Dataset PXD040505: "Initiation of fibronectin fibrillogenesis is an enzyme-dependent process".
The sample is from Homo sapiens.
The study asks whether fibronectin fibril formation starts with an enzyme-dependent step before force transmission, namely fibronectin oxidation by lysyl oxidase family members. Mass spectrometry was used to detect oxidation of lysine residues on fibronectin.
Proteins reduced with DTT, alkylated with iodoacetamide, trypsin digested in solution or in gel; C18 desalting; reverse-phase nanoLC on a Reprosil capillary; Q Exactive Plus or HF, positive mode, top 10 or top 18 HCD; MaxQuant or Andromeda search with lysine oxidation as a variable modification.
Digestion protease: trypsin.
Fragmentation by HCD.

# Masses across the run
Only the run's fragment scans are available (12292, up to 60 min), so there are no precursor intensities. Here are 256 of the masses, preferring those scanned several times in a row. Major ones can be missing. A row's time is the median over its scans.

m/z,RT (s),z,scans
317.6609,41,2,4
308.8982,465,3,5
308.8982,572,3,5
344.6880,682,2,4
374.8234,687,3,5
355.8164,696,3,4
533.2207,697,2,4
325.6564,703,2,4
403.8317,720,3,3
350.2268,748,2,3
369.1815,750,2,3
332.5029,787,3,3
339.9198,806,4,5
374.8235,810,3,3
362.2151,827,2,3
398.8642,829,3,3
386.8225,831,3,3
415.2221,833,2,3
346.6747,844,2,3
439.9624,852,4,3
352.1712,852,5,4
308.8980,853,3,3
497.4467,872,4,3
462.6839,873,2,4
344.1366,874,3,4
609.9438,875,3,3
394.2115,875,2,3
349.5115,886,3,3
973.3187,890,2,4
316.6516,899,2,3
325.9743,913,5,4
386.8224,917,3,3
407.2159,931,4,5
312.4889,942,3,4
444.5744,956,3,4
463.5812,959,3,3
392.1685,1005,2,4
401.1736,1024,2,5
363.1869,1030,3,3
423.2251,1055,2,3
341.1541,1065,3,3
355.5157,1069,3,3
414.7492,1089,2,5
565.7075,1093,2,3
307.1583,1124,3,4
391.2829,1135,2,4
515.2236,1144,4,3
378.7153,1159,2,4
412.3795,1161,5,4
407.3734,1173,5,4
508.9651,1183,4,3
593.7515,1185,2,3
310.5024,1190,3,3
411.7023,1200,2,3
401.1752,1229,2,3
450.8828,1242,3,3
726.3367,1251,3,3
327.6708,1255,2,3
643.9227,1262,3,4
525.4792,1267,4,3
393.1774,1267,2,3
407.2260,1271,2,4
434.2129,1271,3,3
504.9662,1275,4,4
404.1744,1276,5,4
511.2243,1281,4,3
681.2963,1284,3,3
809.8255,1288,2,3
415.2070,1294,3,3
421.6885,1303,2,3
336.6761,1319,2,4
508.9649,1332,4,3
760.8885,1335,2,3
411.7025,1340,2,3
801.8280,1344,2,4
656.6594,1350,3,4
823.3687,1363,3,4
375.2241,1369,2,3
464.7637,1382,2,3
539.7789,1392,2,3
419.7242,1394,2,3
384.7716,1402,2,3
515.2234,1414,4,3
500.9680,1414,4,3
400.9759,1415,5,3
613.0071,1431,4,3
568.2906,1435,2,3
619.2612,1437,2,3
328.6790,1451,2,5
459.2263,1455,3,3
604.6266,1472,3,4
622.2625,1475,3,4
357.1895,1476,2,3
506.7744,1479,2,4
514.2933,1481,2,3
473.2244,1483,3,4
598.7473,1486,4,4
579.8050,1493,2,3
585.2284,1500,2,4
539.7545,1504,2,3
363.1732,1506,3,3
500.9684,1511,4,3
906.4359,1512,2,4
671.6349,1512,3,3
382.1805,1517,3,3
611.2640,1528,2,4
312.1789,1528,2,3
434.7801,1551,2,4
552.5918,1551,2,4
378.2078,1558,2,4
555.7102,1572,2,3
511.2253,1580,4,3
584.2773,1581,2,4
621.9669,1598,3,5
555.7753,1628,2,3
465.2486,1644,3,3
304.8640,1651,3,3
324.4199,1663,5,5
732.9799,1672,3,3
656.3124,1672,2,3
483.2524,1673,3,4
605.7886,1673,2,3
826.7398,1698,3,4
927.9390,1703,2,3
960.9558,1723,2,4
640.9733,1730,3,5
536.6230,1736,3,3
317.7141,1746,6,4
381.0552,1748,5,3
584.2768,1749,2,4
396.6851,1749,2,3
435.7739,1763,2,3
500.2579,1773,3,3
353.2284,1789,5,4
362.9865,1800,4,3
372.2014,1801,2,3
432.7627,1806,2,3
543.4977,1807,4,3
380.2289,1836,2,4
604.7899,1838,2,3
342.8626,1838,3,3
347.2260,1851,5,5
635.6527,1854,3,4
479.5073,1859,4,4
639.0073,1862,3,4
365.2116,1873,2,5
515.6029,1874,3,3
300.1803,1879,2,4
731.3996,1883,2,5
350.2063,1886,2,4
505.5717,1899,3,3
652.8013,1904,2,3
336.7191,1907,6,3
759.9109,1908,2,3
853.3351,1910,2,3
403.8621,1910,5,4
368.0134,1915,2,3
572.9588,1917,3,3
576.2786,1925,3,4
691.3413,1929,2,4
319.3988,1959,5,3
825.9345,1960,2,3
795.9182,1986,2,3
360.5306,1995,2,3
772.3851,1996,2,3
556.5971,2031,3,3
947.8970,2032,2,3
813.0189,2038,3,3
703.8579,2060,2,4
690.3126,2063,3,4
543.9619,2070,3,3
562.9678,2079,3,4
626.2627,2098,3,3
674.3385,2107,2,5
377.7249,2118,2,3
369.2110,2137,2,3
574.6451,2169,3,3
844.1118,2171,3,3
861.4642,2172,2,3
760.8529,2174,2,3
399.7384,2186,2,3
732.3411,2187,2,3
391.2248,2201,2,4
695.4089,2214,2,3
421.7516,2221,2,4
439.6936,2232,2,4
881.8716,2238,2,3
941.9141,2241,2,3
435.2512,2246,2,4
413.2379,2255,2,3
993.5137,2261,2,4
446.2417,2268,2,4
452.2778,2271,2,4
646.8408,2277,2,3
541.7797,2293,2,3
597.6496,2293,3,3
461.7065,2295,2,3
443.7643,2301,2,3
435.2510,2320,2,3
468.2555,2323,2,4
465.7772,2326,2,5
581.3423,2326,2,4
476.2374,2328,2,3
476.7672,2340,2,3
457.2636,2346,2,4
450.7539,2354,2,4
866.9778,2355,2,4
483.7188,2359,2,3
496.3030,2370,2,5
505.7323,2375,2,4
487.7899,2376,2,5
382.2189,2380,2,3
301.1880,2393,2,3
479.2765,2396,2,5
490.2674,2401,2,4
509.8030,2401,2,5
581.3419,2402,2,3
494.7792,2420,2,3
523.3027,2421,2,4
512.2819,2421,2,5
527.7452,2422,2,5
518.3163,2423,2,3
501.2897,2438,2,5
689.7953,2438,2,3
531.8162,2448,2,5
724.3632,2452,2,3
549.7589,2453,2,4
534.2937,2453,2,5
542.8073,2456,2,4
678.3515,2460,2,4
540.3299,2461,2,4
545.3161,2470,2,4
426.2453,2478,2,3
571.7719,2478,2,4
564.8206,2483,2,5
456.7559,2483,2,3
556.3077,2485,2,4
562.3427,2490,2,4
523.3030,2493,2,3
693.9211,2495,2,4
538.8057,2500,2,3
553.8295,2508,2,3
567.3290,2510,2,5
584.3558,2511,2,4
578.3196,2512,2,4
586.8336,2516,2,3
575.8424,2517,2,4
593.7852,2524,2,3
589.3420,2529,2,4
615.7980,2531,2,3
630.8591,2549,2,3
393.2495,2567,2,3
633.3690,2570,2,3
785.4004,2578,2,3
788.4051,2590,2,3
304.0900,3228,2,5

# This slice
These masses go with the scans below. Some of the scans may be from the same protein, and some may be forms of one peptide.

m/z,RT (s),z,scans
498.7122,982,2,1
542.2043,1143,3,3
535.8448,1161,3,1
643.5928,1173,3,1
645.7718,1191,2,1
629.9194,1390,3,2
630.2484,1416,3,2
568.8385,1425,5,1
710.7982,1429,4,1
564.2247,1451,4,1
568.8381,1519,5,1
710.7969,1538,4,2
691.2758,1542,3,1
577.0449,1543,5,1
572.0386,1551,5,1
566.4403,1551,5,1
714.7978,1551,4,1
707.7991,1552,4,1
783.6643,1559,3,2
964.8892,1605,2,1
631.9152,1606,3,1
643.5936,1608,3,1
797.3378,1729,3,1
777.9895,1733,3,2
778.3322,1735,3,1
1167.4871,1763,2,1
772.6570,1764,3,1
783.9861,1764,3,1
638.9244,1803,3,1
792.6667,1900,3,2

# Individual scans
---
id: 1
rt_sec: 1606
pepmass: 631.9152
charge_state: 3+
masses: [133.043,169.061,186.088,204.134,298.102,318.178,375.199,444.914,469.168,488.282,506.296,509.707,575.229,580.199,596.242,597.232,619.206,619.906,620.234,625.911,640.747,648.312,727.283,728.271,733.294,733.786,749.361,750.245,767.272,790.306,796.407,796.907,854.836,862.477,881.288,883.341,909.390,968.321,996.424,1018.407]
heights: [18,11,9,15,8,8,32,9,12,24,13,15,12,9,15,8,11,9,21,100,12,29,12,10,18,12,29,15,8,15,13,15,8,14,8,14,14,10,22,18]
Interpretation: no confident match

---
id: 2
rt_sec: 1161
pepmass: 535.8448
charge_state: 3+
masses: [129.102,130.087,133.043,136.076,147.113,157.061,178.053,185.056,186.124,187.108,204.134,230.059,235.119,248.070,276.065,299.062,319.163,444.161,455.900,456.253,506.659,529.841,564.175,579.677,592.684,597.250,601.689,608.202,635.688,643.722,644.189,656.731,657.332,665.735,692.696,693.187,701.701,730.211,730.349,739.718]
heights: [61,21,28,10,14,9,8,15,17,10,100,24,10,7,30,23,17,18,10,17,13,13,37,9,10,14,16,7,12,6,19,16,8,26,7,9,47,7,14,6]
Interpretation: C[+57.0215]DPHEATC[+57.0215]YDDGK with a calcium ion in place of two protons (+37.947 Da); the site is not settled
Conf.: tentative, 40%
From: Fibronectin (FN1, P02751), if the peptide is right
Explained peaks:
| m/z | ion |
|---|---|
| 204.134 | y2 |
| 129.102 | y1-18 |
| 701.701 | b11^2 |
| 276.065 | b2 |
| 133.043 | a1 |
| 665.735 | y11^2 |
| 130.087 | y1-17 |
| 644.189 | b10^2 |
| 444.161 | y11^3 |
| 319.163 | y3 |
| 186.124 | y2-18 |
| 656.731 | y11-18^2 |
| 597.250 | y5 |
| 147.113 | y1 |
| 529.841 | precursor-18^3 |
| 235.119 | internal-PH |
| 187.108 | y2-17 |
| 136.076 | imm. Y |
| 608.202 | y10-18^2 |
| 730.211 | b12^2 |
| 248.070 | a2 |
| 692.696 | b11-18^2 |

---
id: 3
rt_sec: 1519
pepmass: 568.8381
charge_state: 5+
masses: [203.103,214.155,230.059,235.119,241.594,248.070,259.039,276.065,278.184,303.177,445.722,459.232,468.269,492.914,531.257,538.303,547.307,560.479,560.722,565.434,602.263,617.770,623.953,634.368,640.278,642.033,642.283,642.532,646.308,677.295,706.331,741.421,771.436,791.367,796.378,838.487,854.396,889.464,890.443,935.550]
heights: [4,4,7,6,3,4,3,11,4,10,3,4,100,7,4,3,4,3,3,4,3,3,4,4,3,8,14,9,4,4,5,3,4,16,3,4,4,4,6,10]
Interpretation: C[+57.0215]DPHEATC[+57.0215]YDDGKTYHVGEQW[+15.9949]QK
Conf.: speculative, 35%
From: Fibronectin (FN1, P02751), if the peptide is right
Explained peaks:
| m/z | ion |
|---|---|
| 791.367 | y6 |
| 276.065 | b2 |
| 492.914 | y12^3 |
| 890.443 | y7 |
| 248.070 | a2 |
| 531.257 | y13^3 |
| 677.295 | y16^3 |
| 565.434 | precursor-17^5 |
| 459.232 | y3-18 |
| 623.953 | y15^3 |
| 646.308 | y10^2 |
| 796.378 | y13^2 |
| 445.722 | y7^2 |

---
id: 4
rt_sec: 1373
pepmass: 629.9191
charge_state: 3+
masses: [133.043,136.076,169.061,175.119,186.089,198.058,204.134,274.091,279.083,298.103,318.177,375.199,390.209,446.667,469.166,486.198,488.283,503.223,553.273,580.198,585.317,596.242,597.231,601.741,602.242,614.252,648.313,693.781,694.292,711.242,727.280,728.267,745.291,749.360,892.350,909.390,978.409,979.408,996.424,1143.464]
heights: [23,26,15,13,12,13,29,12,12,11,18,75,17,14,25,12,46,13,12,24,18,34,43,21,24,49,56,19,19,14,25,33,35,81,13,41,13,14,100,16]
Interpretation: QGENGQMM[+15.9949]SC[+57.0215]TC[+57.0215]LGNGK
Conf.: firm, 99%
From: Fibronectin (FN1, P02751)
Explained peaks:
| m/z | ion |
|---|---|
| 996.424 | y9 |
| 749.360 | y7 |
| 375.199 | y4 |
| 648.313 | y6 |
| 614.252 | b6 |
| 488.283 | y5 |
| 597.231 | b6-17 |
| 909.390 | y8 |
| 745.291 | b7 |
| 596.242 | b6-18 |
| 728.267 | b7-17 |
| 204.134 | y2 |
| 727.280 | b7-18 |
| 469.166 | b5-17 |
| 133.043 | imm. C(cam) |
| 318.177 | y3 |
| 1143.464 | y10 |
| 169.061 | b2-17 |
| 979.408 | y9-18 iso1 |
| 978.409 | y9-18 |
| 486.198 | b5 |
| 279.083 | internal-MM[+15.9949] |
| 186.089 | b2 |
| 298.103 | b3-17 |

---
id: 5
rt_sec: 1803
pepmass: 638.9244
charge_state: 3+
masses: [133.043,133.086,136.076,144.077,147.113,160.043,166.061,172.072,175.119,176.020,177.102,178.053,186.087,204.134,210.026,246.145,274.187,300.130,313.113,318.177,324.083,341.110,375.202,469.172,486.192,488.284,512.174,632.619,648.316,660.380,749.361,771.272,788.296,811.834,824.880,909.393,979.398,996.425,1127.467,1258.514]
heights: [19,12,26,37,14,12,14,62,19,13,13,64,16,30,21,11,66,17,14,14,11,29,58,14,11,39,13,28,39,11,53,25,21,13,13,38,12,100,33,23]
Relative to scan 4, this peptide measures about 27.02 Da heavier. The peaks in common include scan 4's y2, y3, y4, y5, y6, y7, y8 and y9.
Interpretation: [+43.0058]-QGENGQMMSC[+57.0215]TC[+57.0215]LGNGK
Conf.: fair, 65%
From: Fibronectin (FN1, P02751), if the peptide is right
Explained peaks:
| m/z | ion |
|---|---|
| 996.425 | y9 |
| 172.072 | b1 |
| 375.202 | y4 |
| 749.361 | y7 |
| 648.316 | y6 |
| 488.284 | y5 |
| 909.393 | y8 |
| 144.077 | a1 |
| 1127.467 | y10 |
| 204.134 | y2 |
| 341.110 | b3-17 |
| 771.272 | b7-17 |
| 1258.514 | y11 |
| 788.296 | b7 |
| 133.043 | imm. C(cam) |
| 300.130 | internal-NGQ |
| 186.087 | internal-GQ |
| 318.177 | y3 |
| 147.113 | y1 |
| 512.174 | b5-17 |
| 979.398 | y9-17 |

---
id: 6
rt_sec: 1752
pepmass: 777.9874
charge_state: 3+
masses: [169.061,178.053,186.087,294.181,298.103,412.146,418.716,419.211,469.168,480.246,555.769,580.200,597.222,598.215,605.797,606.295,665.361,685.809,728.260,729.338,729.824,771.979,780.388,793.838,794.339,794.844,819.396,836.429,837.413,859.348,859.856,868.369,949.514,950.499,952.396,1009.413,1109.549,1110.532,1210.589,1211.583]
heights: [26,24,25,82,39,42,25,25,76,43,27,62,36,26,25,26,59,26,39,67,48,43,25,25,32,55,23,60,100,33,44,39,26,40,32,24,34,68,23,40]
Interpretation: [-17.0265]-QGENGQM[+15.9949]MSC[+57.0215]TC[+57.0215]LGNGKGEFK
Conf.: tentative, 50%
Also possible: [-17.0265]-QGENGQMM[+15.9949]SC[+57.0215]TC[+57.0215]LGNGKGEFK, tentative, 45%
The peaks do not settle the modification site.
From: Fibronectin (FN1, P02751)
Explained peaks for the first candidate:
| m/z | ion |
|---|---|
| 294.181 | y2 |
| 469.168 | b5 |
| 729.338 | y13^2 |
| 580.200 | b6-17 |
| 836.429 | y8 |
| 665.361 | y6 |
| 794.844 | y14^2 |
| 859.856 | y15-17^2 |
| 771.979 | precursor-18^3 |
| 480.246 | y4 |
| 412.146 | b4 |
| 868.369 | y15^2 |
| 298.103 | b3 |
| 597.222 | b6 |
| 1109.549 | y10 |
| 952.396 | y17-17^2 |
| 685.809 | y12^2 |
| 949.514 | y9 |
| 169.061 | b2 |
| 606.295 | y11^2 iso1 |
| 186.087 | internal-GQ |
| 418.716 | y8^2 |
| 605.797 | y11^2 |
| 1009.413 | y18-17^2 |
| 819.396 | y8-17 |
| 1210.589 | y11 |

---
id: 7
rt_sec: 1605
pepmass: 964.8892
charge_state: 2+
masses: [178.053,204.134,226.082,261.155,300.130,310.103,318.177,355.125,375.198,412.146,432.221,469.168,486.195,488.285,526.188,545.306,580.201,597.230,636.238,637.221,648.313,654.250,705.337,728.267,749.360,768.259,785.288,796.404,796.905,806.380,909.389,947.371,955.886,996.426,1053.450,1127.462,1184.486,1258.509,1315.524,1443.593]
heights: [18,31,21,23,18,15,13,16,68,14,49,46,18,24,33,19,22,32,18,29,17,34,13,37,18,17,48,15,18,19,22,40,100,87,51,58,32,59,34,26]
Interpretation: QGE[+57.0215]NGQMMSC[+57.0215]TC[+57.0215]LGNGK
Conf.: tentative, 45%
From: Fibronectin (FN1, P02751), if the peptide is right
Explained peaks:
| m/z | ion |
|---|---|
| 955.886 | precursor-18^2 |
| 996.426 | y9 |
| 375.198 | y4 |
| 1258.509 | y11 |
| 1127.462 | y10 |
| 785.288 | b7-17 |
| 469.168 | b4-17 |
| 654.250 | b6-17 |
| 526.188 | b5-17 |
| 204.134 | y2 |
| 1443.593 | y13 |
| 488.285 | y5 |
| 909.389 | y8 |
| 749.360 | y7 |
| 300.130 | internal-NGQ |
| 486.195 | b4 |
| 648.313 | y6 |
| 355.125 | b3-17 |
| 318.177 | y3 |

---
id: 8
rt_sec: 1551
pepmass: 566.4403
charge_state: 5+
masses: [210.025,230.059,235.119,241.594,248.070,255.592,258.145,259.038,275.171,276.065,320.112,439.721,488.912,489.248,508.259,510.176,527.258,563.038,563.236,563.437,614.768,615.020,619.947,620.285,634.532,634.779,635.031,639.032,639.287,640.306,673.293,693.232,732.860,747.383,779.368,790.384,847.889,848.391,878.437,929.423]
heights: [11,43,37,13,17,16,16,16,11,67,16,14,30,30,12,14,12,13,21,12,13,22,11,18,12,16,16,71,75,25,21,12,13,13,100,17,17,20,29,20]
Interpretation: C[+57.0215]DPHEATC[+57.0215]YDDGKTYHVGEQW[+3.9949]QK
Conf.: good, 85%
From: Fibronectin (FN1, P02751)
Explained peaks:
| m/z | ion |
|---|---|
| 779.368 | y6 |
| 276.065 | b2 |
| 235.119 | internal-PH |
| 489.248 | y12^3 iso1 |
| 488.912 | y12^3 |
| 878.437 | y7 |
| 640.306 | y10^2 |
| 673.293 | y16^3 |
| 563.236 | precursor-17^5 iso1 |
| 848.391 | y14^2 iso1 |
| 929.423 | y15^2 |
| 620.285 | y15^3 iso1 |
| 248.070 | a2 |
| 790.384 | y13^2 |
| 847.889 | y14^2 |
| 255.592 | b4^2 |
| 258.145 | y2-17 |
| 320.112 | b5^2 |
| 439.721 | y7^2 |
| 510.176 | b4 |
| 732.860 | y12^2 |
| 563.038 | precursor-17^5 |
| 527.258 | y13^3 |
| 563.437 | precursor-17^5 iso2 |
| 619.947 | y15^3 |
| 275.171 | y2 |

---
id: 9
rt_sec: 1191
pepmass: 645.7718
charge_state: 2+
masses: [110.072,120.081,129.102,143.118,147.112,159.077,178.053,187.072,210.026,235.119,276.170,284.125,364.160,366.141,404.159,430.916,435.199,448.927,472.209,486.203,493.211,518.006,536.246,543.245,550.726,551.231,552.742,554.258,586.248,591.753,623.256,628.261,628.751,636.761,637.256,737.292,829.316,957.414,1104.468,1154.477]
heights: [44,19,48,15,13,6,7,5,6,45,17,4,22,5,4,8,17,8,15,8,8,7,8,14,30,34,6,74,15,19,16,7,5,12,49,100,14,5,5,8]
Interpretation: GEFKC[+57.0215]DPHEAT
Conf.: firm, 99%
From: Fibronectin (FN1, P02751)
Explained peaks:
| m/z | ion |
|---|---|
| 737.292 | b6 |
| 554.258 | y5 |
| 637.256 | precursor-17^2 |
| 235.119 | internal-PH |
| 110.072 | imm. H |
| 551.231 | internal-FKC[+57.0215]D |
| 550.726 | b9^2 |
| 364.160 | internal-PHE |
| 120.081 | imm. F |
| 276.170 | internal-FK |
| 435.199 | internal-PHEA |
| 586.248 | b10^2 |
| 829.316 | y7 |
| 536.246 | y5-18 |
| 486.203 | b8^2 |
| 552.742 | y9^2 |
| 159.077 | a2 |
| 957.414 | y8 |
| 187.072 | b2 |
| 1104.468 | y9 |
| 404.159 | internal-KC[+57.0215]D |

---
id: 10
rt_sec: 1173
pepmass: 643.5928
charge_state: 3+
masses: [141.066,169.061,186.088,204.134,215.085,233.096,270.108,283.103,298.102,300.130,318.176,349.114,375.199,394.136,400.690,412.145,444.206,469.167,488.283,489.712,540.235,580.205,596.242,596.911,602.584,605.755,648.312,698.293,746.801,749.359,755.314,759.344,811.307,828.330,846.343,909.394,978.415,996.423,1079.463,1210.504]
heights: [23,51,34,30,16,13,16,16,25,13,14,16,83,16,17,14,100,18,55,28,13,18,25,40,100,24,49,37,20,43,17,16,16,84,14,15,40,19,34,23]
Interpretation: QGENGQMM[+57.0215]SC[+57.0215]TC[+57.0215]LGNGK
Conf.: tentative, 50%
Also possible: QGENGQM[+57.0215]MSC[+57.0215]TC[+57.0215]LGNGK, speculative, 25%
The peaks do not settle the modification site.
From: Fibronectin (FN1, P02751), if the peptide is right
Explained peaks for the first candidate:
| m/z | ion |
|---|---|
| 375.199 | y4 |
| 488.283 | y5 |
| 169.061 | b2-17 |
| 648.312 | y6 |
| 749.359 | y7 |
| 978.415 | y9-18 |
| 186.088 | b2 |
| 204.134 | y2 |
| 489.712 | y9-18^2 |
| 596.242 | b6-18 |
| 298.102 | b3-17 |
| 996.423 | y9 |
| 469.167 | b5-17 |
| 349.114 | internal-SC[+57.0215]T |
| 909.394 | y8 |
| 318.176 | y3 |
| 412.145 | b4-17 |
| 300.130 | internal-NGQ |

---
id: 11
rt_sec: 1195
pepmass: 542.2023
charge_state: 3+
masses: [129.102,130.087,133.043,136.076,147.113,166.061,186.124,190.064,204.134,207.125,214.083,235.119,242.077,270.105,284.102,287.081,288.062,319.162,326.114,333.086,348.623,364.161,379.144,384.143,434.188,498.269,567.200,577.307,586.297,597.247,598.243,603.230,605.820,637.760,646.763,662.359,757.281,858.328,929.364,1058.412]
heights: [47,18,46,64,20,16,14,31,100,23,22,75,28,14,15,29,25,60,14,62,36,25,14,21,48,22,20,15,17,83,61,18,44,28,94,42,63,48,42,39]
Interpretation: [+57.0215]-C[+57.0215]DPHEATC[+57.0215]YDDGK
Conf.: tentative, 55%
Also possible: C[+57.0215]D[+57.0215]PHEATC[+57.0215]YDDGK, speculative, 30%
The peaks do not settle the modification site.
From: Fibronectin (FN1, P02751)
Explained peaks for the first candidate:
| m/z | ion |
|---|---|
| 204.134 | y2 |
| 646.763 | y11^2 |
| 597.247 | y5 |
| 235.119 | internal-PH |
| 136.076 | imm. Y |
| 757.281 | y6 |
| 333.086 | b2 |
| 598.243 | y10^2 |
| 319.162 | y3 |
| 434.188 | y4 |
| 858.328 | y7 |
| 129.102 | y1-18 |
| 133.043 | imm. C(cam) |
| 929.364 | y8 |
| 1058.412 | y9 |
| 348.623 | b5^2 |
| 190.064 | a1 |
| 637.760 | y11-18^2 |
| 364.161 | internal-PHE |
| 207.125 | internal-PH-28 |
| 384.143 | b6^2 |
| 147.113 | y1 |
| 567.200 | b4 |
| 130.087 | y1-17 |
| 284.102 | b4^2 |
| 379.144 | y6^2 |
| 186.124 | y2-18 |

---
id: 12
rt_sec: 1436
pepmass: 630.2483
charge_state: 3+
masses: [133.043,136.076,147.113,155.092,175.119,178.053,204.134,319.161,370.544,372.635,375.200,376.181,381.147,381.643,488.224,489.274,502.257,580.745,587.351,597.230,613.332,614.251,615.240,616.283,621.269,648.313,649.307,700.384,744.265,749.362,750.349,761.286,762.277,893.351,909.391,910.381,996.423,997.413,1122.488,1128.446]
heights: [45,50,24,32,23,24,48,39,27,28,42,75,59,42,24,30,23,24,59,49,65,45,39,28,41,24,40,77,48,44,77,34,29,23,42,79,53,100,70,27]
Compared with scan 4, the neutral mass is about 0.99 Da heavier. The peaks in common include that scan's b6 and y2. Shifted by that mass: scan 4's y3 to 319.161, y4 to 376.181, y5 to 489.274, y6 to 649.307, y7 to 750.349.
Interpretation: QGENGQM[+15.9949]MSC[+57.0215]TC[+57.0215]LGN[+0.9840]GK
Conf.: firm, 98%
From: Fibronectin (FN1, P02751)
Explained peaks:
| m/z | ion |
|---|---|
| 997.413 | y9 |
| 910.381 | y8 |
| 750.349 | y7 |
| 376.181 | y4 |
| 597.230 | b6-17 |
| 744.265 | b7-17 |
| 204.134 | y2 |
| 614.251 | b6 |
| 133.043 | imm. C(cam) |
| 649.307 | y6 |
| 319.161 | y3 |
| 761.286 | b7 |
| 489.274 | y5 |
| 1128.446 | y10 |
| 147.113 | y1 |
| 893.351 | y8-17 |

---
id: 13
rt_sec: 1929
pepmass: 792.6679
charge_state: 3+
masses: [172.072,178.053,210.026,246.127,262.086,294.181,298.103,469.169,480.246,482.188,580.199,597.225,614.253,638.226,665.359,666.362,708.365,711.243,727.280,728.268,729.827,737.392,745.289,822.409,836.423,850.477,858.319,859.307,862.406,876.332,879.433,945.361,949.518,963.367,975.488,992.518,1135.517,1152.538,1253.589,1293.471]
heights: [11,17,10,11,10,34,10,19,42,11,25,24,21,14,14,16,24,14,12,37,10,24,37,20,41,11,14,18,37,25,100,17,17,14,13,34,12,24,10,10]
Interpretation: QGENGQMMSC[+57.0215]TC[+57.0215]LGNGK[+43.0058]GEFK
Conf.: good, 90%
From: Fibronectin (FN1, P02751)
Explained peaks:
| m/z | ion |
|---|---|
| 879.433 | y8 |
| 480.246 | y4 |
| 745.289 | b7 |
| 728.268 | b7-17 |
| 862.406 | y8-17 |
| 294.181 | y2 |
| 992.518 | y9 |
| 876.332 | b8 |
| 597.225 | b6-17 |
| 708.365 | y6 |
| 1152.538 | y10 |
| 614.253 | b6 |
| 822.409 | y7 |
| 469.169 | b5-17 |
| 859.307 | b8-17 |
| 945.361 | b9-18 |
| 858.319 | b8-18 |
| 963.367 | b9 |
| 975.488 | y9-17 |
| 727.280 | b7-18 |
| 1135.517 | y10-17 |
| 172.072 | internal-NG |
| 1253.589 | y11 |
| 298.103 | b3-17 |
| 262.086 | internal-C[+57.0215]T |

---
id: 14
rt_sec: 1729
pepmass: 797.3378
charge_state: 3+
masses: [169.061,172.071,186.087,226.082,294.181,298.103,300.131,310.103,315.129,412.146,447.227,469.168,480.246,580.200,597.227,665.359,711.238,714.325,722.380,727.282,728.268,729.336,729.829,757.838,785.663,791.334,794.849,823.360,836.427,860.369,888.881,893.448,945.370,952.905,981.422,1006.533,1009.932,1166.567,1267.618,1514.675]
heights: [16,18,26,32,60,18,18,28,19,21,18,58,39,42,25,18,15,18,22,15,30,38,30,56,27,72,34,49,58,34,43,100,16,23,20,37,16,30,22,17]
Against scan 13, the neutral mass is about 14.01 Da heavier. Shared peaks include that scan's y2 and y4. Shifted by that mass: scan 13's y6 to 722.380, y7 to 836.427, y8 to 893.448, y9 to 1006.533, y10 to 1166.567.
Interpretation: QGENGQMMSC[+57.0215]TC[+57.0215]LGNGK[+57.0215]GEFK
Conf.: fair, 70%
From: Fibronectin (FN1, P02751), if the peptide is right
Explained peaks:
| m/z | ion |
|---|---|
| 893.448 | y8 |
| 791.334 | precursor-18^3 |
| 294.181 | y2 |
| 469.168 | b5-17 |
| 836.427 | y7 |
| 757.838 | y13^2 |
| 823.360 | y14^2 |
| 888.881 | y15^2 |
| 480.246 | y4 |
| 1006.533 | y9 |
| 728.268 | b7-17 |
| 1166.567 | y10 |
| 186.087 | b2 |
| 597.227 | b6-17 |
| 952.905 | y16^2 |
| 722.380 | y6 |
| 1267.618 | y11 |
| 412.146 | b4-17 |
| 981.422 | y17^2 |
| 315.129 | b3 |
| 172.071 | internal-NG |
| 447.227 | y8^2 |
| 300.131 | internal-NGQ |
| 665.359 | y5 |
| 298.103 | b3-17 |
| 714.325 | y12^2 |
| 1514.675 | y13 |
| 169.061 | b2-17 |
| 727.282 | b7-18 |

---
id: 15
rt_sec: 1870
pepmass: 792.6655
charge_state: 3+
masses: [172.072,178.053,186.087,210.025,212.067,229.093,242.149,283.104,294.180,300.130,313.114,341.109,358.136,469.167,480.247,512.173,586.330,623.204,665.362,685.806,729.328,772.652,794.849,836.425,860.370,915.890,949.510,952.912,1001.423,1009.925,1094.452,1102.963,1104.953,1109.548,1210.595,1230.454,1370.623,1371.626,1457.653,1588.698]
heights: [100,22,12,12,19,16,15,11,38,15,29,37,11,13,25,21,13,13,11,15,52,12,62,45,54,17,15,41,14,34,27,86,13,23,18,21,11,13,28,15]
Interpretation: [+43.0058]-QGENGQMMSC[+57.0215]TC[+57.0215]LGNGKGEFK
Conf.: tentative, 60%
From: Fibronectin (FN1, P02751), if the peptide is right
Explained peaks:
| m/z | ion |
|---|---|
| 172.072 | b1 |
| 1102.963 | y20^2 |
| 794.849 | y14^2 |
| 860.370 | y15^2 |
| 729.328 | y13^2 |
| 836.425 | y8 |
| 952.912 | y17^2 |
| 294.180 | y2 |
| 341.109 | b3-17 |
| 1009.925 | y18^2 |
| 1457.653 | y13 |
| 1094.452 | y20-17^2 |
| 480.247 | y4 |
| 1109.548 | y10 |
| 512.173 | b5-17 |
| 212.067 | b2-17 |
| 1210.595 | y11 |
| 915.890 | y16-17^2 |
| 229.093 | b2 |
| 685.806 | y12^2 |
| 1588.698 | y14 |
| 300.130 | internal-NGQ |
| 949.510 | y9 |
| 1001.423 | y18-17^2 |
| 1371.626 | y12 iso1 |
| 186.087 | internal-GQ |
| 665.362 | y6 |
| 358.136 | b3 |
| 1370.623 | y12 |

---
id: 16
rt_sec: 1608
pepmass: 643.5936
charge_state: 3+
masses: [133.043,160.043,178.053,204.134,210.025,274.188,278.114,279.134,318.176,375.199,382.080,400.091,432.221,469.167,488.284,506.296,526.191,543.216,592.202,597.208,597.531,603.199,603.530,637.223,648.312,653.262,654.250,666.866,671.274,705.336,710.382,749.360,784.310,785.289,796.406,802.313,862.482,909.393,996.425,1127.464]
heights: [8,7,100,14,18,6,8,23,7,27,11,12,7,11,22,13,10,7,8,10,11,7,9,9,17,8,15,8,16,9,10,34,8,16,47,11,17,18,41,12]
Interpretation: QGE[+57.0215]NGQMMSC[+57.0215]TC[+57.0215]LGNGK
Conf.: tentative, 45%
Also possible: [+57.0215]-QGENGQMMSC[+57.0215]TC[+57.0215]LGNGK, speculative, 20%
The peaks do not settle the modification site.
From: Fibronectin (FN1, P02751), if the peptide is right
Explained peaks for the first candidate:
| m/z | ion |
|---|---|
| 996.425 | y9 |
| 749.360 | y7 |
| 375.199 | y4 |
| 488.284 | y5 |
| 909.393 | y8 |
| 648.312 | y6 |
| 785.289 | b7-17 |
| 671.274 | b6 |
| 654.250 | b6-17 |
| 204.134 | y2 |
| 1127.464 | y10 |
| 802.313 | b7 |
| 469.167 | b4-17 |
| 526.191 | b5-17 |
| 653.262 | b6-18 |
| 133.043 | imm. C(cam) |
| 784.310 | b7-18 |
| 318.176 | y3 |
| 543.216 | b5 |

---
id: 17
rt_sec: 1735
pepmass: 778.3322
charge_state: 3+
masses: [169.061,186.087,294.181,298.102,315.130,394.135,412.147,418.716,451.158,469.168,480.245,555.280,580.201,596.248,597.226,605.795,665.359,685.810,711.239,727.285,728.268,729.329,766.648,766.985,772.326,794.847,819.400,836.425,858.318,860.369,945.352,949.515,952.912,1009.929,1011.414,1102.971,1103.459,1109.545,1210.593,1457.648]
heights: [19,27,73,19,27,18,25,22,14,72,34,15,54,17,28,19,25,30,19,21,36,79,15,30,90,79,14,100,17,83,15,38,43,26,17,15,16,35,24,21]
Against scan 13, the neutral mass is about 43.01 Da lighter. Shared peaks include scan 13's y2 and y4. Shifted by that mass: that scan's y6 to 665.359, y8 to 836.425, y9 to 949.515, y10 to 1109.545, y11 to 1210.593.
Interpretation: QGENGQMMSC[+57.0215]TC[+57.0215]LGNGKGEFK
Conf.: firm, 99%
From: Fibronectin (FN1, P02751)
Explained peaks:
| m/z | ion |
|---|---|
| 836.425 | y8 |
| 772.326 | precursor-18^3 |
| 860.369 | y15^2 |
| 729.329 | y13^2 |
| 794.847 | y14^2 |
| 294.181 | y2 |
| 469.168 | b5-17 |
| 952.912 | y17^2 |
| 949.515 | y9 |
| 728.268 | b7-17 |
| 1109.545 | y10 |
| 480.245 | y4 |
| 685.810 | y12^2 |
| 597.226 | b6-17 |
| 315.130 | b3 |
| 186.087 | b2 |
| 1009.929 | y18^2 |
| 412.147 | b4-17 |
| 665.359 | y6 |
| 1210.593 | y11 |
| 418.716 | y8^2 |
| 1457.648 | y13 |
| 727.285 | b7-18 |
| 605.795 | y11^2 |
| 298.102 | b3-17 |
| 169.061 | b2-17 |
| 1011.414 | b19-18^2 |
| 858.318 | b8-18 |
| 596.248 | b6-18 |
| 555.280 | y10^2 |
| 1102.971 | y20^2 |
| 945.352 | b9-18 |
| 819.400 | y8-17 |

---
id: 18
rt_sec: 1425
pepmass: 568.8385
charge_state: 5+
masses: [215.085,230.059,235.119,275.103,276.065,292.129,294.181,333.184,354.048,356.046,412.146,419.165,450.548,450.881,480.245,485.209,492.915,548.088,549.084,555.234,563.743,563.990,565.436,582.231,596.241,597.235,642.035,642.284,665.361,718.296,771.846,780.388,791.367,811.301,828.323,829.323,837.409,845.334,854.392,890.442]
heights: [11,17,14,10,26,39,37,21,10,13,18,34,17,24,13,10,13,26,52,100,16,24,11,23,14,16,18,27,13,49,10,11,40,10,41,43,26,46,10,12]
Interpretation: C[+57.0215]DPHEATC[+57.0215]YDDGKTYHVGEQW[+15.9949]QK
Conf.: speculative, 35%
From: Fibronectin (FN1, P02751), if the peptide is right
Explained peaks:
| m/z | ion |
|---|---|
| 791.367 | y6 |
| 276.065 | b2 |
| 492.915 | y12^3 |
| 890.442 | y7 |
| 565.436 | precursor-17^5 |
| 811.301 | b7 |

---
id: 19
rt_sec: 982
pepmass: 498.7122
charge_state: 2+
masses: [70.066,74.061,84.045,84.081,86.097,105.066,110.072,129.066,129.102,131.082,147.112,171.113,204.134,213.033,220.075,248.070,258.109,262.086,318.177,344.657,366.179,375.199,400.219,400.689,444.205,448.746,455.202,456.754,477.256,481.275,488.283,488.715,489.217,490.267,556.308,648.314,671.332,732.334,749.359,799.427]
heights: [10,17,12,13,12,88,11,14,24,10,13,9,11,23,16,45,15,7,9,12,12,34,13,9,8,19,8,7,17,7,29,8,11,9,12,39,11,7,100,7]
Compared with scan 4, the neutral mass is about 891.33 Da lighter. Recurring here: that scan's y2, y3, y4, y5, y6 and y7.
Interpretation: SC[+57.0215]TC[+57.0215]LGNGK
Conf.: firm, 99%
From: Fibronectin (FN1, P02751)
Explained peaks:
| m/z | ion |
|---|---|
| 749.359 | y7 |
| 248.070 | b2 |
| 648.314 | y6 |
| 375.199 | y4 |
| 488.283 | y5 |
| 129.102 | y1-18 |
| 74.061 | imm. T |
| 220.075 | a2 |
| 147.112 | y1 |
| 84.081 | imm. K-17 |
| 86.097 | imm. L/I |
| 366.179 | y7-18^2 |
| 204.134 | y2 |
| 171.113 | internal-LG |
| 318.177 | y3 |
| 455.202 | y8^2 |
| 732.334 | y7-17 |
| 262.086 | internal-C[+57.0215]T |

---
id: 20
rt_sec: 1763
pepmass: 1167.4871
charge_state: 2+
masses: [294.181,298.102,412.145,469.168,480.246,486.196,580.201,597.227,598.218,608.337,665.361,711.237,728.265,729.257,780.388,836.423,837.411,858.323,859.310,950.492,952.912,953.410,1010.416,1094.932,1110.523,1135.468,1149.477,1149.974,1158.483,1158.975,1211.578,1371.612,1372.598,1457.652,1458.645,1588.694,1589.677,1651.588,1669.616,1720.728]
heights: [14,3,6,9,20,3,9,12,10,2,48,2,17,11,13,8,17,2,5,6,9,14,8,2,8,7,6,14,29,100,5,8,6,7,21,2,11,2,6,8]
Compared with scan 17, the neutral mass is about 0.98 Da heavier. Shared peaks include that scan's y2, y4 and y6. Moved by the same mass: that scan's y8 to 837.411, y9 to 950.492, y10 to 1110.523, y11 to 1211.578, y13 to 1458.645.
Interpretation: QGENGQMMSC[+57.0215]TC[+57.0215]LGN[+0.9840]GKGEFK
Conf.: firm, 99%
From: Fibronectin (FN1, P02751)
Explained peaks:
| m/z | ion |
|---|---|
| 1158.975 | precursor-17^2 |
| 665.361 | y6 |
| 1158.483 | precursor-18^2 |
| 1458.645 | y13 |
| 480.246 | y4 |
| 837.411 | y8 |
| 728.265 | b7-17 |
| 294.181 | y2 |
| 953.410 | y17^2 |
| 780.388 | y7 |
| 597.227 | b6-17 |
| 1589.677 | y14 |
| 469.168 | b5-17 |
| 1110.523 | y10 |
| 1371.612 | y12 |
| 1720.728 | y15 |
| 1010.416 | y18^2 |
| 1669.616 | b15 |
| 412.145 | b4-17 |
| 950.492 | y9 |
| 859.310 | b8-17 |
| 1211.578 | y11 |
| 486.196 | b5 |
| 298.102 | b3-17 |
| 1094.932 | y20-17^2 |
| 858.323 | b8-18 |
| 1651.588 | b15-18 |
| 608.337 | y5 |

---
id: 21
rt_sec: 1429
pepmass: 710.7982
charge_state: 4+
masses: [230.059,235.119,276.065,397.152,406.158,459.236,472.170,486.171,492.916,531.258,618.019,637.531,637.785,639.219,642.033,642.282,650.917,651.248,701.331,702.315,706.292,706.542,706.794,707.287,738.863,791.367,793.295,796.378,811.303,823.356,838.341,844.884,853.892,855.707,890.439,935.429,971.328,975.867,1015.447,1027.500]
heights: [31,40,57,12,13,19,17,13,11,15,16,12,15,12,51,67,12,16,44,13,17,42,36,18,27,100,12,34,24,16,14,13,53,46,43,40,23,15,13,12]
Against scan 8, this peptide measures about 12.00 Da heavier. Recurring here: scan 8's b2. Moved by the same mass, divided by the ion's charge: that scan's y6 to 791.367, y7 to 890.439, y12^2 to 738.863, y12^3 to 492.916, y13^2 to 796.378.
Interpretation: C[+57.0215]DPHEATC[+57.0215]YDDGKTYHVGEQW[+15.9949]QK
Conf.: fair, 70%
From: Fibronectin (FN1, P02751), if the peptide is right
Explained peaks:
| m/z | ion |
|---|---|
| 791.367 | y6 |
| 642.282 | y21^4 iso1 |
| 276.065 | b2 |
| 853.892 | y14^2 |
| 642.033 | y21^4 |
| 855.707 | y21^3 |
| 890.439 | y7 |
| 706.542 | precursor-17^4 |
| 935.429 | y15^2 |
| 235.119 | internal-PH |
| 706.794 | precursor-17^4 iso1 |
| 796.378 | y13^2 |
| 738.863 | y12^2 |
| 811.303 | b7 |
| 971.328 | b8 |
| 459.236 | y3-18 |
| 706.292 | precursor-18^4 |
| 651.248 | b16^3 iso1 |
| 823.356 | y20^3 |
| 975.867 | b16^2 |
| 637.785 | y10-17^2 |
| 531.258 | y13^3 |
| 844.884 | y14-18^2 |
| 406.158 | b7^2 |
| 486.171 | b8^2 |
| 1015.447 | y16^2 |
| 1027.500 | y8 |
| 650.917 | b16^3 |
| 639.219 | b5 |
| 397.152 | b7-18^2 |
| 793.295 | b7-18 |
| 492.916 | y12^3 |

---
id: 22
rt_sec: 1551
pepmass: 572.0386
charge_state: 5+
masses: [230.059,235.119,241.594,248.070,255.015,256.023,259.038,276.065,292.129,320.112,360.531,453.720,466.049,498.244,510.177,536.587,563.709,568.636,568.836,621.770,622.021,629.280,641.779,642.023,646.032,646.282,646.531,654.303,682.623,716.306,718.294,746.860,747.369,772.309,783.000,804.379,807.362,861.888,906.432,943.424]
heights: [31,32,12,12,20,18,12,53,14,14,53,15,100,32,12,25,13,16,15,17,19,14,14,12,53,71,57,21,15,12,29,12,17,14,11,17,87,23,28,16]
Compared with scan 8, this peptide measures about 27.99 Da heavier. Shared peaks include that scan's b2, b4 and b5^2. Shifted by that mass, divided by the ion's charge: scan 8's y6 to 807.362, y7 to 906.432, y7^2 to 453.720, y10^2 to 654.303, y12^2 to 746.860.
Interpretation: C[+57.0215]DPHEATC[+57.0215]YDDGKTYHVGEQW[+31.9898]QK
Conf.: fair, 80%
From: Fibronectin (FN1, P02751), if the peptide is right
Explained peaks:
| m/z | ion |
|---|---|
| 807.362 | y6 |
| 276.065 | b2 |
| 235.119 | internal-PH |
| 498.244 | y12^3 |
| 906.432 | y7 |
| 536.587 | y13^3 |
| 861.888 | y14^2 |
| 654.303 | y10^2 |
| 804.379 | y13^2 |
| 747.369 | y12^2 iso1 |
| 568.636 | precursor-17^5 |
| 943.424 | y15^2 |
| 568.836 | precursor-17^5 iso1 |
| 453.720 | y7^2 |
| 682.623 | y16^3 |
| 629.280 | y15^3 |
| 320.112 | b5^2 |
| 510.177 | b4 |
| 746.860 | y12^2 |
| 716.306 | y17^3 |
| 248.070 | a2 |
| 783.000 | y19^3 |

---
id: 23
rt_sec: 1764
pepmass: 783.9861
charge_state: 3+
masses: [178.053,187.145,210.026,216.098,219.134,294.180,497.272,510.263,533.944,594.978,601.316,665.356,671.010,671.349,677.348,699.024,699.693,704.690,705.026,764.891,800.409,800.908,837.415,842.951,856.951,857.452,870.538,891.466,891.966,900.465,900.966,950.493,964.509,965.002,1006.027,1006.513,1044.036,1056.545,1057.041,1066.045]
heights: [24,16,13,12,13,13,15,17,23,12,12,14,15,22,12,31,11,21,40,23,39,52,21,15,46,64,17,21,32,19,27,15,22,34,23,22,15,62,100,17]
Interpretation: QGENGQM[+15.9949]MSC[+57.0215]TC[+57.0215]LGN[+0.9840]GKGEFK
Conf.: speculative, 30%
Also possible: QGENGQMM[+15.9949]SC[+57.0215]TC[+57.0215]LGN[+0.9840]GKGEFK, speculative, 25%
The peaks do not settle the modification site.
From: Fibronectin (FN1, P02751), if the peptide is right
Explained peaks for the first candidate:
| m/z | ion |
|---|---|
| 837.415 | y8 |
| 950.493 | y9 |
| 665.356 | y6 |
| 294.180 | y2 |

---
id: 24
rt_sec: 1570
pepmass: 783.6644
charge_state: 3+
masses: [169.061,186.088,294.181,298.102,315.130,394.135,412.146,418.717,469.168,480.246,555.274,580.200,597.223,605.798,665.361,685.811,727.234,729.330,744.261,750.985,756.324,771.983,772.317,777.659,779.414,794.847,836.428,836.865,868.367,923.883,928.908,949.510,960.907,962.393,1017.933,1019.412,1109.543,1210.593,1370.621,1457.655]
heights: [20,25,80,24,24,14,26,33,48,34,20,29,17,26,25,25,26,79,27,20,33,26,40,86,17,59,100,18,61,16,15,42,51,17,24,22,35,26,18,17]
Compared with scan 17, this peptide measures about 16.00 Da heavier. Shared peaks include scan 17's y10, y10^2, y11, y11^2, y12^2, y13, y13^2 and y14^2. Moved by the same mass, divided by the ion's charge: that scan's y15^2 to 868.367, y17^2 to 960.907, y18^2 to 1017.933.
Interpretation: QGENGQM[+15.9949]MSC[+57.0215]TC[+57.0215]LGNGKGEFK
Conf.: firm, 98%
From: Fibronectin (FN1, P02751)
Explained peaks:
| m/z | ion |
|---|---|
| 836.428 | y8 |
| 777.659 | precursor-18^3 |
| 294.181 | y2 |
| 729.330 | y13^2 |
| 868.367 | y15^2 |
| 794.847 | y14^2 |
| 960.907 | y17^2 |
| 469.168 | b5-17 |
| 949.510 | y9 |
| 1109.543 | y10 |
| 480.246 | y4 |
| 418.717 | y8^2 |
| 744.261 | b7-17 |
| 1210.593 | y11 |
| 605.798 | y11^2 |
| 412.146 | b4-17 |
| 186.088 | b2 |
| 665.361 | y6 |
| 685.811 | y12^2 |
| 298.102 | b3-17 |
| 315.130 | b3 |
| 1017.933 | y18^2 |
| 169.061 | b2-17 |
| 555.274 | y10^2 |
| 1370.621 | y12 |
| 1457.655 | y13 |
| 597.223 | b6-17 |
| 923.883 | y16-17^2 |
| 928.908 | y17-64^2 |

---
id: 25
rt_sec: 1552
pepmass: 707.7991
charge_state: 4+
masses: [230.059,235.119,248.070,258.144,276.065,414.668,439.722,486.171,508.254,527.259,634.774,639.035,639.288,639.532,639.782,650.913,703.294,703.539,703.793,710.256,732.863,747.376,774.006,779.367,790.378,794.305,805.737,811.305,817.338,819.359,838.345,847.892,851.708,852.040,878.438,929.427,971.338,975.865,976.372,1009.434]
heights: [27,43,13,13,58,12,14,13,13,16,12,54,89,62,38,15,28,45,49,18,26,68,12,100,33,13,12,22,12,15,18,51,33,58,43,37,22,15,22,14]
Same neutral mass as scan 8, in a different charge state and at about the same time. The peaks in common include that scan's y6, y7, y7^2, y12^2, y13^2, y13^3, y14^2 and y15^2.
Interpretation: C[+57.0215]DPHEATC[+57.0215]YDDGKTYHVGEQW[+3.9949]QK
Conf.: good, 85%
From: Fibronectin (FN1, P02751)
Explained peaks:
| m/z | ion |
|---|---|
| 779.367 | y6 |
| 639.288 | y21^4 iso1 |
| 852.040 | y21^3 iso1 |
| 276.065 | b2 |
| 639.035 | y21^4 |
| 847.892 | y14^2 |
| 703.793 | precursor-17^4 iso1 |
| 703.539 | precursor-17^4 |
| 235.119 | internal-PH |
| 878.438 | y7 |
| 929.427 | y15^2 |
| 790.378 | y13^2 |
| 851.708 | y21^3 |
| 703.294 | precursor-18^4 |
| 732.863 | y12^2 |
| 971.338 | b8 |
| 811.305 | b7 |
| 976.372 | b16^2 iso1 |
| 710.256 | b6 |
| 527.259 | y13^3 |
| 650.913 | b16^3 |
| 819.359 | y20^3 |
| 975.865 | b16^2 |
| 439.722 | y7^2 |
| 1009.434 | y16^2 |
| 258.144 | y2-17 |
| 248.070 | a2 |
| 486.171 | b8^2 |
| 508.254 | y8^2 |

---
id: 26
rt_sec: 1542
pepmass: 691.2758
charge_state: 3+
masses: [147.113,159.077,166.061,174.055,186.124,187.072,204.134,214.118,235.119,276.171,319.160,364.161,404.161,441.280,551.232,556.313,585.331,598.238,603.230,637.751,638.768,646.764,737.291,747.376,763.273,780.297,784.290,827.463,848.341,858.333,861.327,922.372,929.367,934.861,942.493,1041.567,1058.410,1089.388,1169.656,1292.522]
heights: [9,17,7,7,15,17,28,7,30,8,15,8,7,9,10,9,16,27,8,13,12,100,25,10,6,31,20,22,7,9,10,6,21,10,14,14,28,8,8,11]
Interpretation: [+43.0058]-GEFKC[+57.0215]DPHEATC[+57.0215]YDDGK
Conf.: tentative, 60%
From: Fibronectin (FN1, P02751), if the peptide is right
Explained peaks:
| m/z | ion |
|---|---|
| 646.764 | y11^2 |
| 780.297 | b6 |
| 235.119 | internal-PH |
| 1058.410 | y9 |
| 204.134 | y2 |
| 598.238 | y10^2 |
| 929.367 | y8 |
| 784.290 | y13^2 |
| 186.124 | y2-18 |
| 319.160 | y3 |
| 1292.522 | y11 |
| 551.232 | internal-FKC[+57.0215]D |
| 858.333 | y7 |
| 147.113 | y1 |
| 276.171 | internal-FK |
| 364.161 | internal-PHE |
| 848.341 | y14^2 |
| 404.161 | internal-KC[+57.0215]D |
| 763.273 | b6-17 |

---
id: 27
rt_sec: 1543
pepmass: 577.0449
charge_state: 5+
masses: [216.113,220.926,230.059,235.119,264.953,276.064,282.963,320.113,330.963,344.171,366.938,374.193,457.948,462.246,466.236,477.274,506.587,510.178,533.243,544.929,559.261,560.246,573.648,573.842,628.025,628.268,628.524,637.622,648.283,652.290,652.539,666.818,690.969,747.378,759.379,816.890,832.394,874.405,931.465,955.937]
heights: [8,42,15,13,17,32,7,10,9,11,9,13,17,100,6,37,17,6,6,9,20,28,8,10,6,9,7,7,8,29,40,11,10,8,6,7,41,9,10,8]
Compared with scan 25, this peptide measures about 53.02 Da heavier. Shared peaks include scan 25's b2. Moved by the same mass, divided by the ion's charge: that scan's y6 to 832.394, y7 to 931.465, y7^2 to 466.236, y12^2 to 759.379, y13^2 to 816.890.
Interpretation: C[+57.0215]DPHEATC[+57.0215]YDDGKTYHVGE[+57.0215]QWQK
Conf.: fair, 65%
Also possible: C[+57.0215]DPHEATC[+57.0215]YDDGKTYHVGEQWQK[+57.0215], speculative, 5%
The peaks do not settle the modification site.
From: Fibronectin (FN1, P02751), if the peptide is right
Explained peaks for the first candidate:
| m/z | ion |
|---|---|
| 832.394 | y6 |
| 276.064 | b2 |
| 506.587 | y12^3 |
| 666.818 | y10^2 |
| 931.465 | y7 |
| 690.969 | y16^3 |
| 320.113 | b5^2 |
| 874.405 | y14^2 |
| 544.929 | y13^3 |
| 955.937 | y15^2 |
| 637.622 | y15^3 |
| 816.890 | y13^2 |
| 466.236 | y7^2 |
| 759.379 | y12^2 |
| 510.178 | b4 |

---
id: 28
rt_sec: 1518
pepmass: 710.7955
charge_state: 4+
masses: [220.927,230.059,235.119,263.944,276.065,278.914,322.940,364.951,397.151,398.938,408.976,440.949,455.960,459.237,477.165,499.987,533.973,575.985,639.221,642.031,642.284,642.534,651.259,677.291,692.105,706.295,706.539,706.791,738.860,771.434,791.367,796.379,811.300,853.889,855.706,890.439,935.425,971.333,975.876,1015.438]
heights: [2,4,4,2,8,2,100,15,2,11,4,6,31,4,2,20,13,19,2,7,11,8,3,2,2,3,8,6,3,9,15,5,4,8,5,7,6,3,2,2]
Interpretation: C[+57.0215]DPHEATC[+57.0215]YDDGKTYHVGEQW[+15.9949]QK
Conf.: speculative, 35%
From: Fibronectin (FN1, P02751), if the peptide is right
Explained peaks:
| m/z | ion |
|---|---|
| 791.367 | y6 |
| 642.284 | y21^4 iso1 |
| 642.534 | y21^4 iso2 |
| 706.539 | precursor-17^4 |
| 853.889 | y14^2 |
| 276.065 | b2 |
| 642.031 | y21^4 |
| 890.439 | y7 |
| 706.791 | precursor-17^4 iso1 |
| 935.425 | y15^2 |
| 855.706 | y21^3 |
| 796.379 | y13^2 |
| 811.300 | b7 |
| 459.237 | y3-18 |
| 738.860 | y12^2 |
| 706.295 | precursor-18^4 |
| 971.333 | b8 |
| 975.876 | b16^2 |
| 677.291 | y16^3 |
| 1015.438 | y16^2 |
| 639.221 | b5 |
| 397.151 | b7-18^2 |
| 477.165 | b8-18^2 |

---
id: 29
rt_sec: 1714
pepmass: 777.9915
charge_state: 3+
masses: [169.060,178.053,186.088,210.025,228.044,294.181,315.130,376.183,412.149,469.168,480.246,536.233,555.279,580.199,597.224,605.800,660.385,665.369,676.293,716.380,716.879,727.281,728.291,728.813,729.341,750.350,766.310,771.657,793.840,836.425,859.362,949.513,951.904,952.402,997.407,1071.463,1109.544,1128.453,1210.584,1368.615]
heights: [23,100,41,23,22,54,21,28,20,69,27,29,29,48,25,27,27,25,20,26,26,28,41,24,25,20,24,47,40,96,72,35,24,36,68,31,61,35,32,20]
Against scan 24, the neutral mass is about 17.02 Da lighter. The peaks in common include scan 24's y6, y8, y9, y10, y10^2, y11, y11^2 and y13^2.
Interpretation: [-17.0265]-QGENGQMM[+15.9949]SC[+57.0215]TC[+57.0215]LGNGKGEFK
Conf.: tentative, 55%
Also possible: [-17.0265]-QGENGQM[+15.9949]MSC[+57.0215]TC[+57.0215]LGNGKGEFK, speculative, 35%
The peaks do not settle the modification site.
From: Fibronectin (FN1, P02751)
Explained peaks for the first candidate:
| m/z | ion |
|---|---|
| 836.425 | y8 |
| 859.362 | y15-18^2 |
| 469.168 | b5 |
| 1109.544 | y10 |
| 294.181 | y2 |
| 580.199 | b6-17 |
| 186.088 | internal-GQ |
| 793.840 | y14-18^2 |
| 952.402 | y17-17^2 |
| 949.513 | y9 |
| 1210.584 | y11 |
| 555.279 | y10^2 |
| 605.800 | y11^2 |
| 480.246 | y4 |
| 665.369 | y6 |
| 597.224 | b6 |
| 729.341 | y13^2 |
| 951.904 | y17-18^2 |
| 169.060 | b2 |
| 412.149 | b4 |

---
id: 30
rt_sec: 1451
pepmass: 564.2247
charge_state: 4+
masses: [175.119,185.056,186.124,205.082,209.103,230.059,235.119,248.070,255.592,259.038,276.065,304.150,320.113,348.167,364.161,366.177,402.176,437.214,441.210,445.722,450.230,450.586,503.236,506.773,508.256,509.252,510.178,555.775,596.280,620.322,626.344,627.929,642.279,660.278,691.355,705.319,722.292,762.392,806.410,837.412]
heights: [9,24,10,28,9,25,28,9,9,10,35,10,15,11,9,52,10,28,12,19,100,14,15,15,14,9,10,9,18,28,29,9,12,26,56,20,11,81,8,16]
Relative to scan 8, the neutral mass is about 574.30 Da lighter. Shared peaks include that scan's b2, b4, b4^2 and b5^2. Shifted by that mass, divided by the ion's charge: scan 8's y7 to 304.150 (y3 here), y12^2 to 445.722 (y8^2 here), y13^2 to 503.236 (y9^2 here), y15^2 to 642.279 (y11^2 here).
Interpretation: C[+57.0215]DPHEATC[+57.0215]YDDGKTYHVGE
Conf.: firm, 99%
From: Fibronectin (FN1, P02751)
Explained peaks:
| m/z | ion |
|---|---|
| 276.065 | b2 |
| 205.082 | y2 |
| 660.278 | y17^3 |
| 705.319 | y6 |
| 445.722 | y8^2 |
| 320.113 | b5^2 |
| 503.236 | y9^2 |
| 642.279 | y11^2 |
| 441.210 | y4 |
| 722.292 | y12^2 |
| 510.178 | b4 |
| 304.150 | y3 |
| 402.176 | internal-TYH |
| 255.592 | b4^2 |
| 248.070 | a2 |
| 627.929 | y16^3 |
| 364.161 | internal-PHE |

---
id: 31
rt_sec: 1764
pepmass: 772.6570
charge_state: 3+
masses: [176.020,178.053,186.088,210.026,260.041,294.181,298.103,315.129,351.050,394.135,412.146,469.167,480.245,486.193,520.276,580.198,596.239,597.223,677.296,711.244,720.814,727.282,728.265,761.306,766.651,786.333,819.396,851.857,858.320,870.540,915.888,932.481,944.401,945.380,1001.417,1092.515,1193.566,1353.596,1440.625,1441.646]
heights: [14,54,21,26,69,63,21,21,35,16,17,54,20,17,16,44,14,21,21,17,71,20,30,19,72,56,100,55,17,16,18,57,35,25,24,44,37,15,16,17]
Against scan 17, this peptide measures about 17.03 Da lighter. The peaks in common include that scan's b2, b3, y2 and y4. Shifted by that mass, divided by the ion's charge: that scan's y8 to 819.396, y9 to 932.481, y10 to 1092.515, y11 to 1193.566, y12^2 to 677.296.
Interpretation: QGENGQMMSC[+57.0215]TC[+57.0215]LGN[-17.0265]GKGEFK
Conf.: fair, 70%
From: Fibronectin (FN1, P02751), if the peptide is right
Explained peaks:
| m/z | ion |
|---|---|
| 819.396 | y8 |
| 766.651 | precursor-18^3 |
| 720.814 | y13^2 |
| 294.181 | y2 |
| 932.481 | y9 |
| 786.333 | y14^2 |
| 851.857 | y15^2 |
| 469.167 | b5-17 |
| 1092.515 | y10 |
| 1193.566 | y11 |
| 944.401 | y17^2 |
| 728.265 | b7-17 |
| 1001.417 | y18^2 |
| 597.223 | b6-17 |
| 315.129 | b3 |
| 186.088 | b2 |
| 677.296 | y12^2 |
| 298.103 | b3-17 |
| 480.245 | y4 |
| 727.282 | b7-18 |
| 915.888 | y16^2 |
| 486.193 | b5 |
| 412.146 | b4-17 |
| 858.320 | b8-18 |
| 1440.625 | y13 |
| 1353.596 | y12 |
| 596.239 | b6-18 |

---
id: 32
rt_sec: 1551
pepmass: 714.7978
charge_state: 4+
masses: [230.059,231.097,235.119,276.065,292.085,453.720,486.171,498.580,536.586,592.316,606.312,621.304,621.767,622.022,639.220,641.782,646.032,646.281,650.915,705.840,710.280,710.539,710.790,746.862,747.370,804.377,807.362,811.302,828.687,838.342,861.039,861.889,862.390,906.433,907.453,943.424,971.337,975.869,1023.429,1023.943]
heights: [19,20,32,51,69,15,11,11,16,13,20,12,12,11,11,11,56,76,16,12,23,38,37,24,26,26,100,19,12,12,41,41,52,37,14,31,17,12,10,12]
Compared with scan 25, the neutral mass is about 27.99 Da heavier. Shared peaks include that scan's b2, b7, b8, b8^2, b16^2 and b16^3. Shifted by that mass, divided by the ion's charge: that scan's y6 to 807.362, y7 to 906.433, y7^2 to 453.720, y12^2 to 746.862, y13^2 to 804.377.
Interpretation: C[+57.0215]DPHEATC[+57.0215]YDDGKTYHVGEQW[+31.9898]QK
Conf.: good, 85%
From: Fibronectin (FN1, P02751)
Explained peaks:
| m/z | ion |
|---|---|
| 807.362 | y6 |
| 646.281 | y21^4 iso1 |
| 646.032 | y21^4 |
| 862.390 | y14^2 iso1 |
| 276.065 | b2 |
| 861.889 | y14^2 |
| 861.039 | y21^3 |
| 710.539 | precursor-17^4 |
| 906.433 | y7 |
| 710.790 | precursor-17^4 iso1 |
| 235.119 | internal-PH |
| 943.424 | y15^2 |
| 747.370 | y12^2 iso1 |
| 804.377 | y13^2 |
| 746.862 | y12^2 |
| 811.302 | b7 |
| 971.337 | b8 |
| 650.915 | b16^3 |
| 536.586 | y13^3 |
| 453.720 | y7^2 |
| 621.767 | y20^4 |
| 828.687 | y20^3 |
| 975.869 | b16^2 |
| 621.304 | y4 |
| 639.220 | b5 |
| 622.022 | y20^4 iso1 |
| 486.171 | b8^2 |
| 1023.429 | y16^2 |

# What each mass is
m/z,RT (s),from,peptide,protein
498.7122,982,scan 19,SC[+57.0215]TC[+57.0215]LGNGK,FN1
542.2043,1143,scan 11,[+57.0215]-C[+57.0215]DPHEATC[+57.0215]YDDGK (site uncertain),FN1
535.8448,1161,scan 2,"C[+57.0215]DPHEATC[+57.0215]YDDGK and a calcium ion in place of two protons (+37.947 Da), position not fixed by the fragments (only a guess)","FN1, if the peptide is right"
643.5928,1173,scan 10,QGENGQMM[+57.0215]SC[+57.0215]TC[+57.0215]LGNGK (only a guess),"FN1, if the peptide is right"
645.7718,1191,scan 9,GEFKC[+57.0215]DPHEAT,FN1
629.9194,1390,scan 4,QGENGQMM[+15.9949]SC[+57.0215]TC[+57.0215]LGNGK,FN1
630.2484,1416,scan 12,QGENGQM[+15.9949]MSC[+57.0215]TC[+57.0215]LGN[+0.9840]GK,FN1
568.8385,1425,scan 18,C[+57.0215]DPHEATC[+57.0215]YDDGKTYHVGEQW[+15.9949]QK (only a guess),"FN1, if the peptide is right"
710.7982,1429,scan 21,C[+57.0215]DPHEATC[+57.0215]YDDGKTYHVGEQW[+15.9949]QK (uncertain),"FN1, if the peptide is right"
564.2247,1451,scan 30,C[+57.0215]DPHEATC[+57.0215]YDDGKTYHVGE,FN1
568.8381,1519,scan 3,C[+57.0215]DPHEATC[+57.0215]YDDGKTYHVGEQW[+15.9949]QK (only a guess),"FN1, if the peptide is right"
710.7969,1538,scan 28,C[+57.0215]DPHEATC[+57.0215]YDDGKTYHVGEQW[+15.9949]QK (only a guess),"FN1, if the peptide is right"
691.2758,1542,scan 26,[+43.0058]-GEFKC[+57.0215]DPHEATC[+57.0215]YDDGK (uncertain),"FN1, if the peptide is right"
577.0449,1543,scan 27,C[+57.0215]DPHEATC[+57.0215]YDDGKTYHVGE[+57.0215]QWQK (uncertain),"FN1, if the peptide is right"
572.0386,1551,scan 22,C[+57.0215]DPHEATC[+57.0215]YDDGKTYHVGEQW[+31.9898]QK (uncertain),"FN1, if the peptide is right"
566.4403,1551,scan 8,C[+57.0215]DPHEATC[+57.0215]YDDGKTYHVGEQW[+3.9949]QK,FN1
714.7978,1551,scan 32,C[+57.0215]DPHEATC[+57.0215]YDDGKTYHVGEQW[+31.9898]QK,FN1
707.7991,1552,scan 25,C[+57.0215]DPHEATC[+57.0215]YDDGKTYHVGEQW[+3.9949]QK,FN1
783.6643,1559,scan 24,QGENGQM[+15.9949]MSC[+57.0215]TC[+57.0215]LGNGKGEFK,FN1
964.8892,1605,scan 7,QGE[+57.0215]NGQMMSC[+57.0215]TC[+57.0215]LGNGK (only a guess),"FN1, if the peptide is right"
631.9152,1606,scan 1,unknown,-
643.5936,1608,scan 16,QGE[+57.0215]NGQMMSC[+57.0215]TC[+57.0215]LGNGK (only a guess),"FN1, if the peptide is right"
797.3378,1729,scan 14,QGENGQMMSC[+57.0215]TC[+57.0215]LGNGK[+57.0215]GEFK (uncertain),"FN1, if the peptide is right"
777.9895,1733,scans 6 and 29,[-17.0265]-QGENGQMM[+15.9949]SC[+57.0215]TC[+57.0215]LGNGKGEFK (site uncertain),FN1
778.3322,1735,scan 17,QGENGQMMSC[+57.0215]TC[+57.0215]LGNGKGEFK,FN1
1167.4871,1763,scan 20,QGENGQMMSC[+57.0215]TC[+57.0215]LGN[+0.9840]GKGEFK,FN1
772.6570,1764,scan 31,QGENGQMMSC[+57.0215]TC[+57.0215]LGN[-17.0265]GKGEFK (uncertain),"FN1, if the peptide is right"
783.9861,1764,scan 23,QGENGQM[+15.9949]MSC[+57.0215]TC[+57.0215]LGN[+0.9840]GKGEFK (only a guess),"FN1, if the peptide is right"
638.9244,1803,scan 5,[+43.0058]-QGENGQMMSC[+57.0215]TC[+57.0215]LGNGK (uncertain),"FN1, if the peptide is right"
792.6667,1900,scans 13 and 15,QGENGQMMSC[+57.0215]TC[+57.0215]LGNGK[+43.0058]GEFK,FN1

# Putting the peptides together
- Scans 4, 6, 8, 9, 11, 12, 13, 17, 19, 20, 24, 25, 29, 30 and 32: 7 peptides of Fibronectin (FN1, P02751). These scans cover residues 2358-2401 of its 2477 residues. Scans 2, 3, 5, 7, 10, 14, 15, 16, 18, 21, 22, 23, 26, 27, 28 and 31 may belong here too.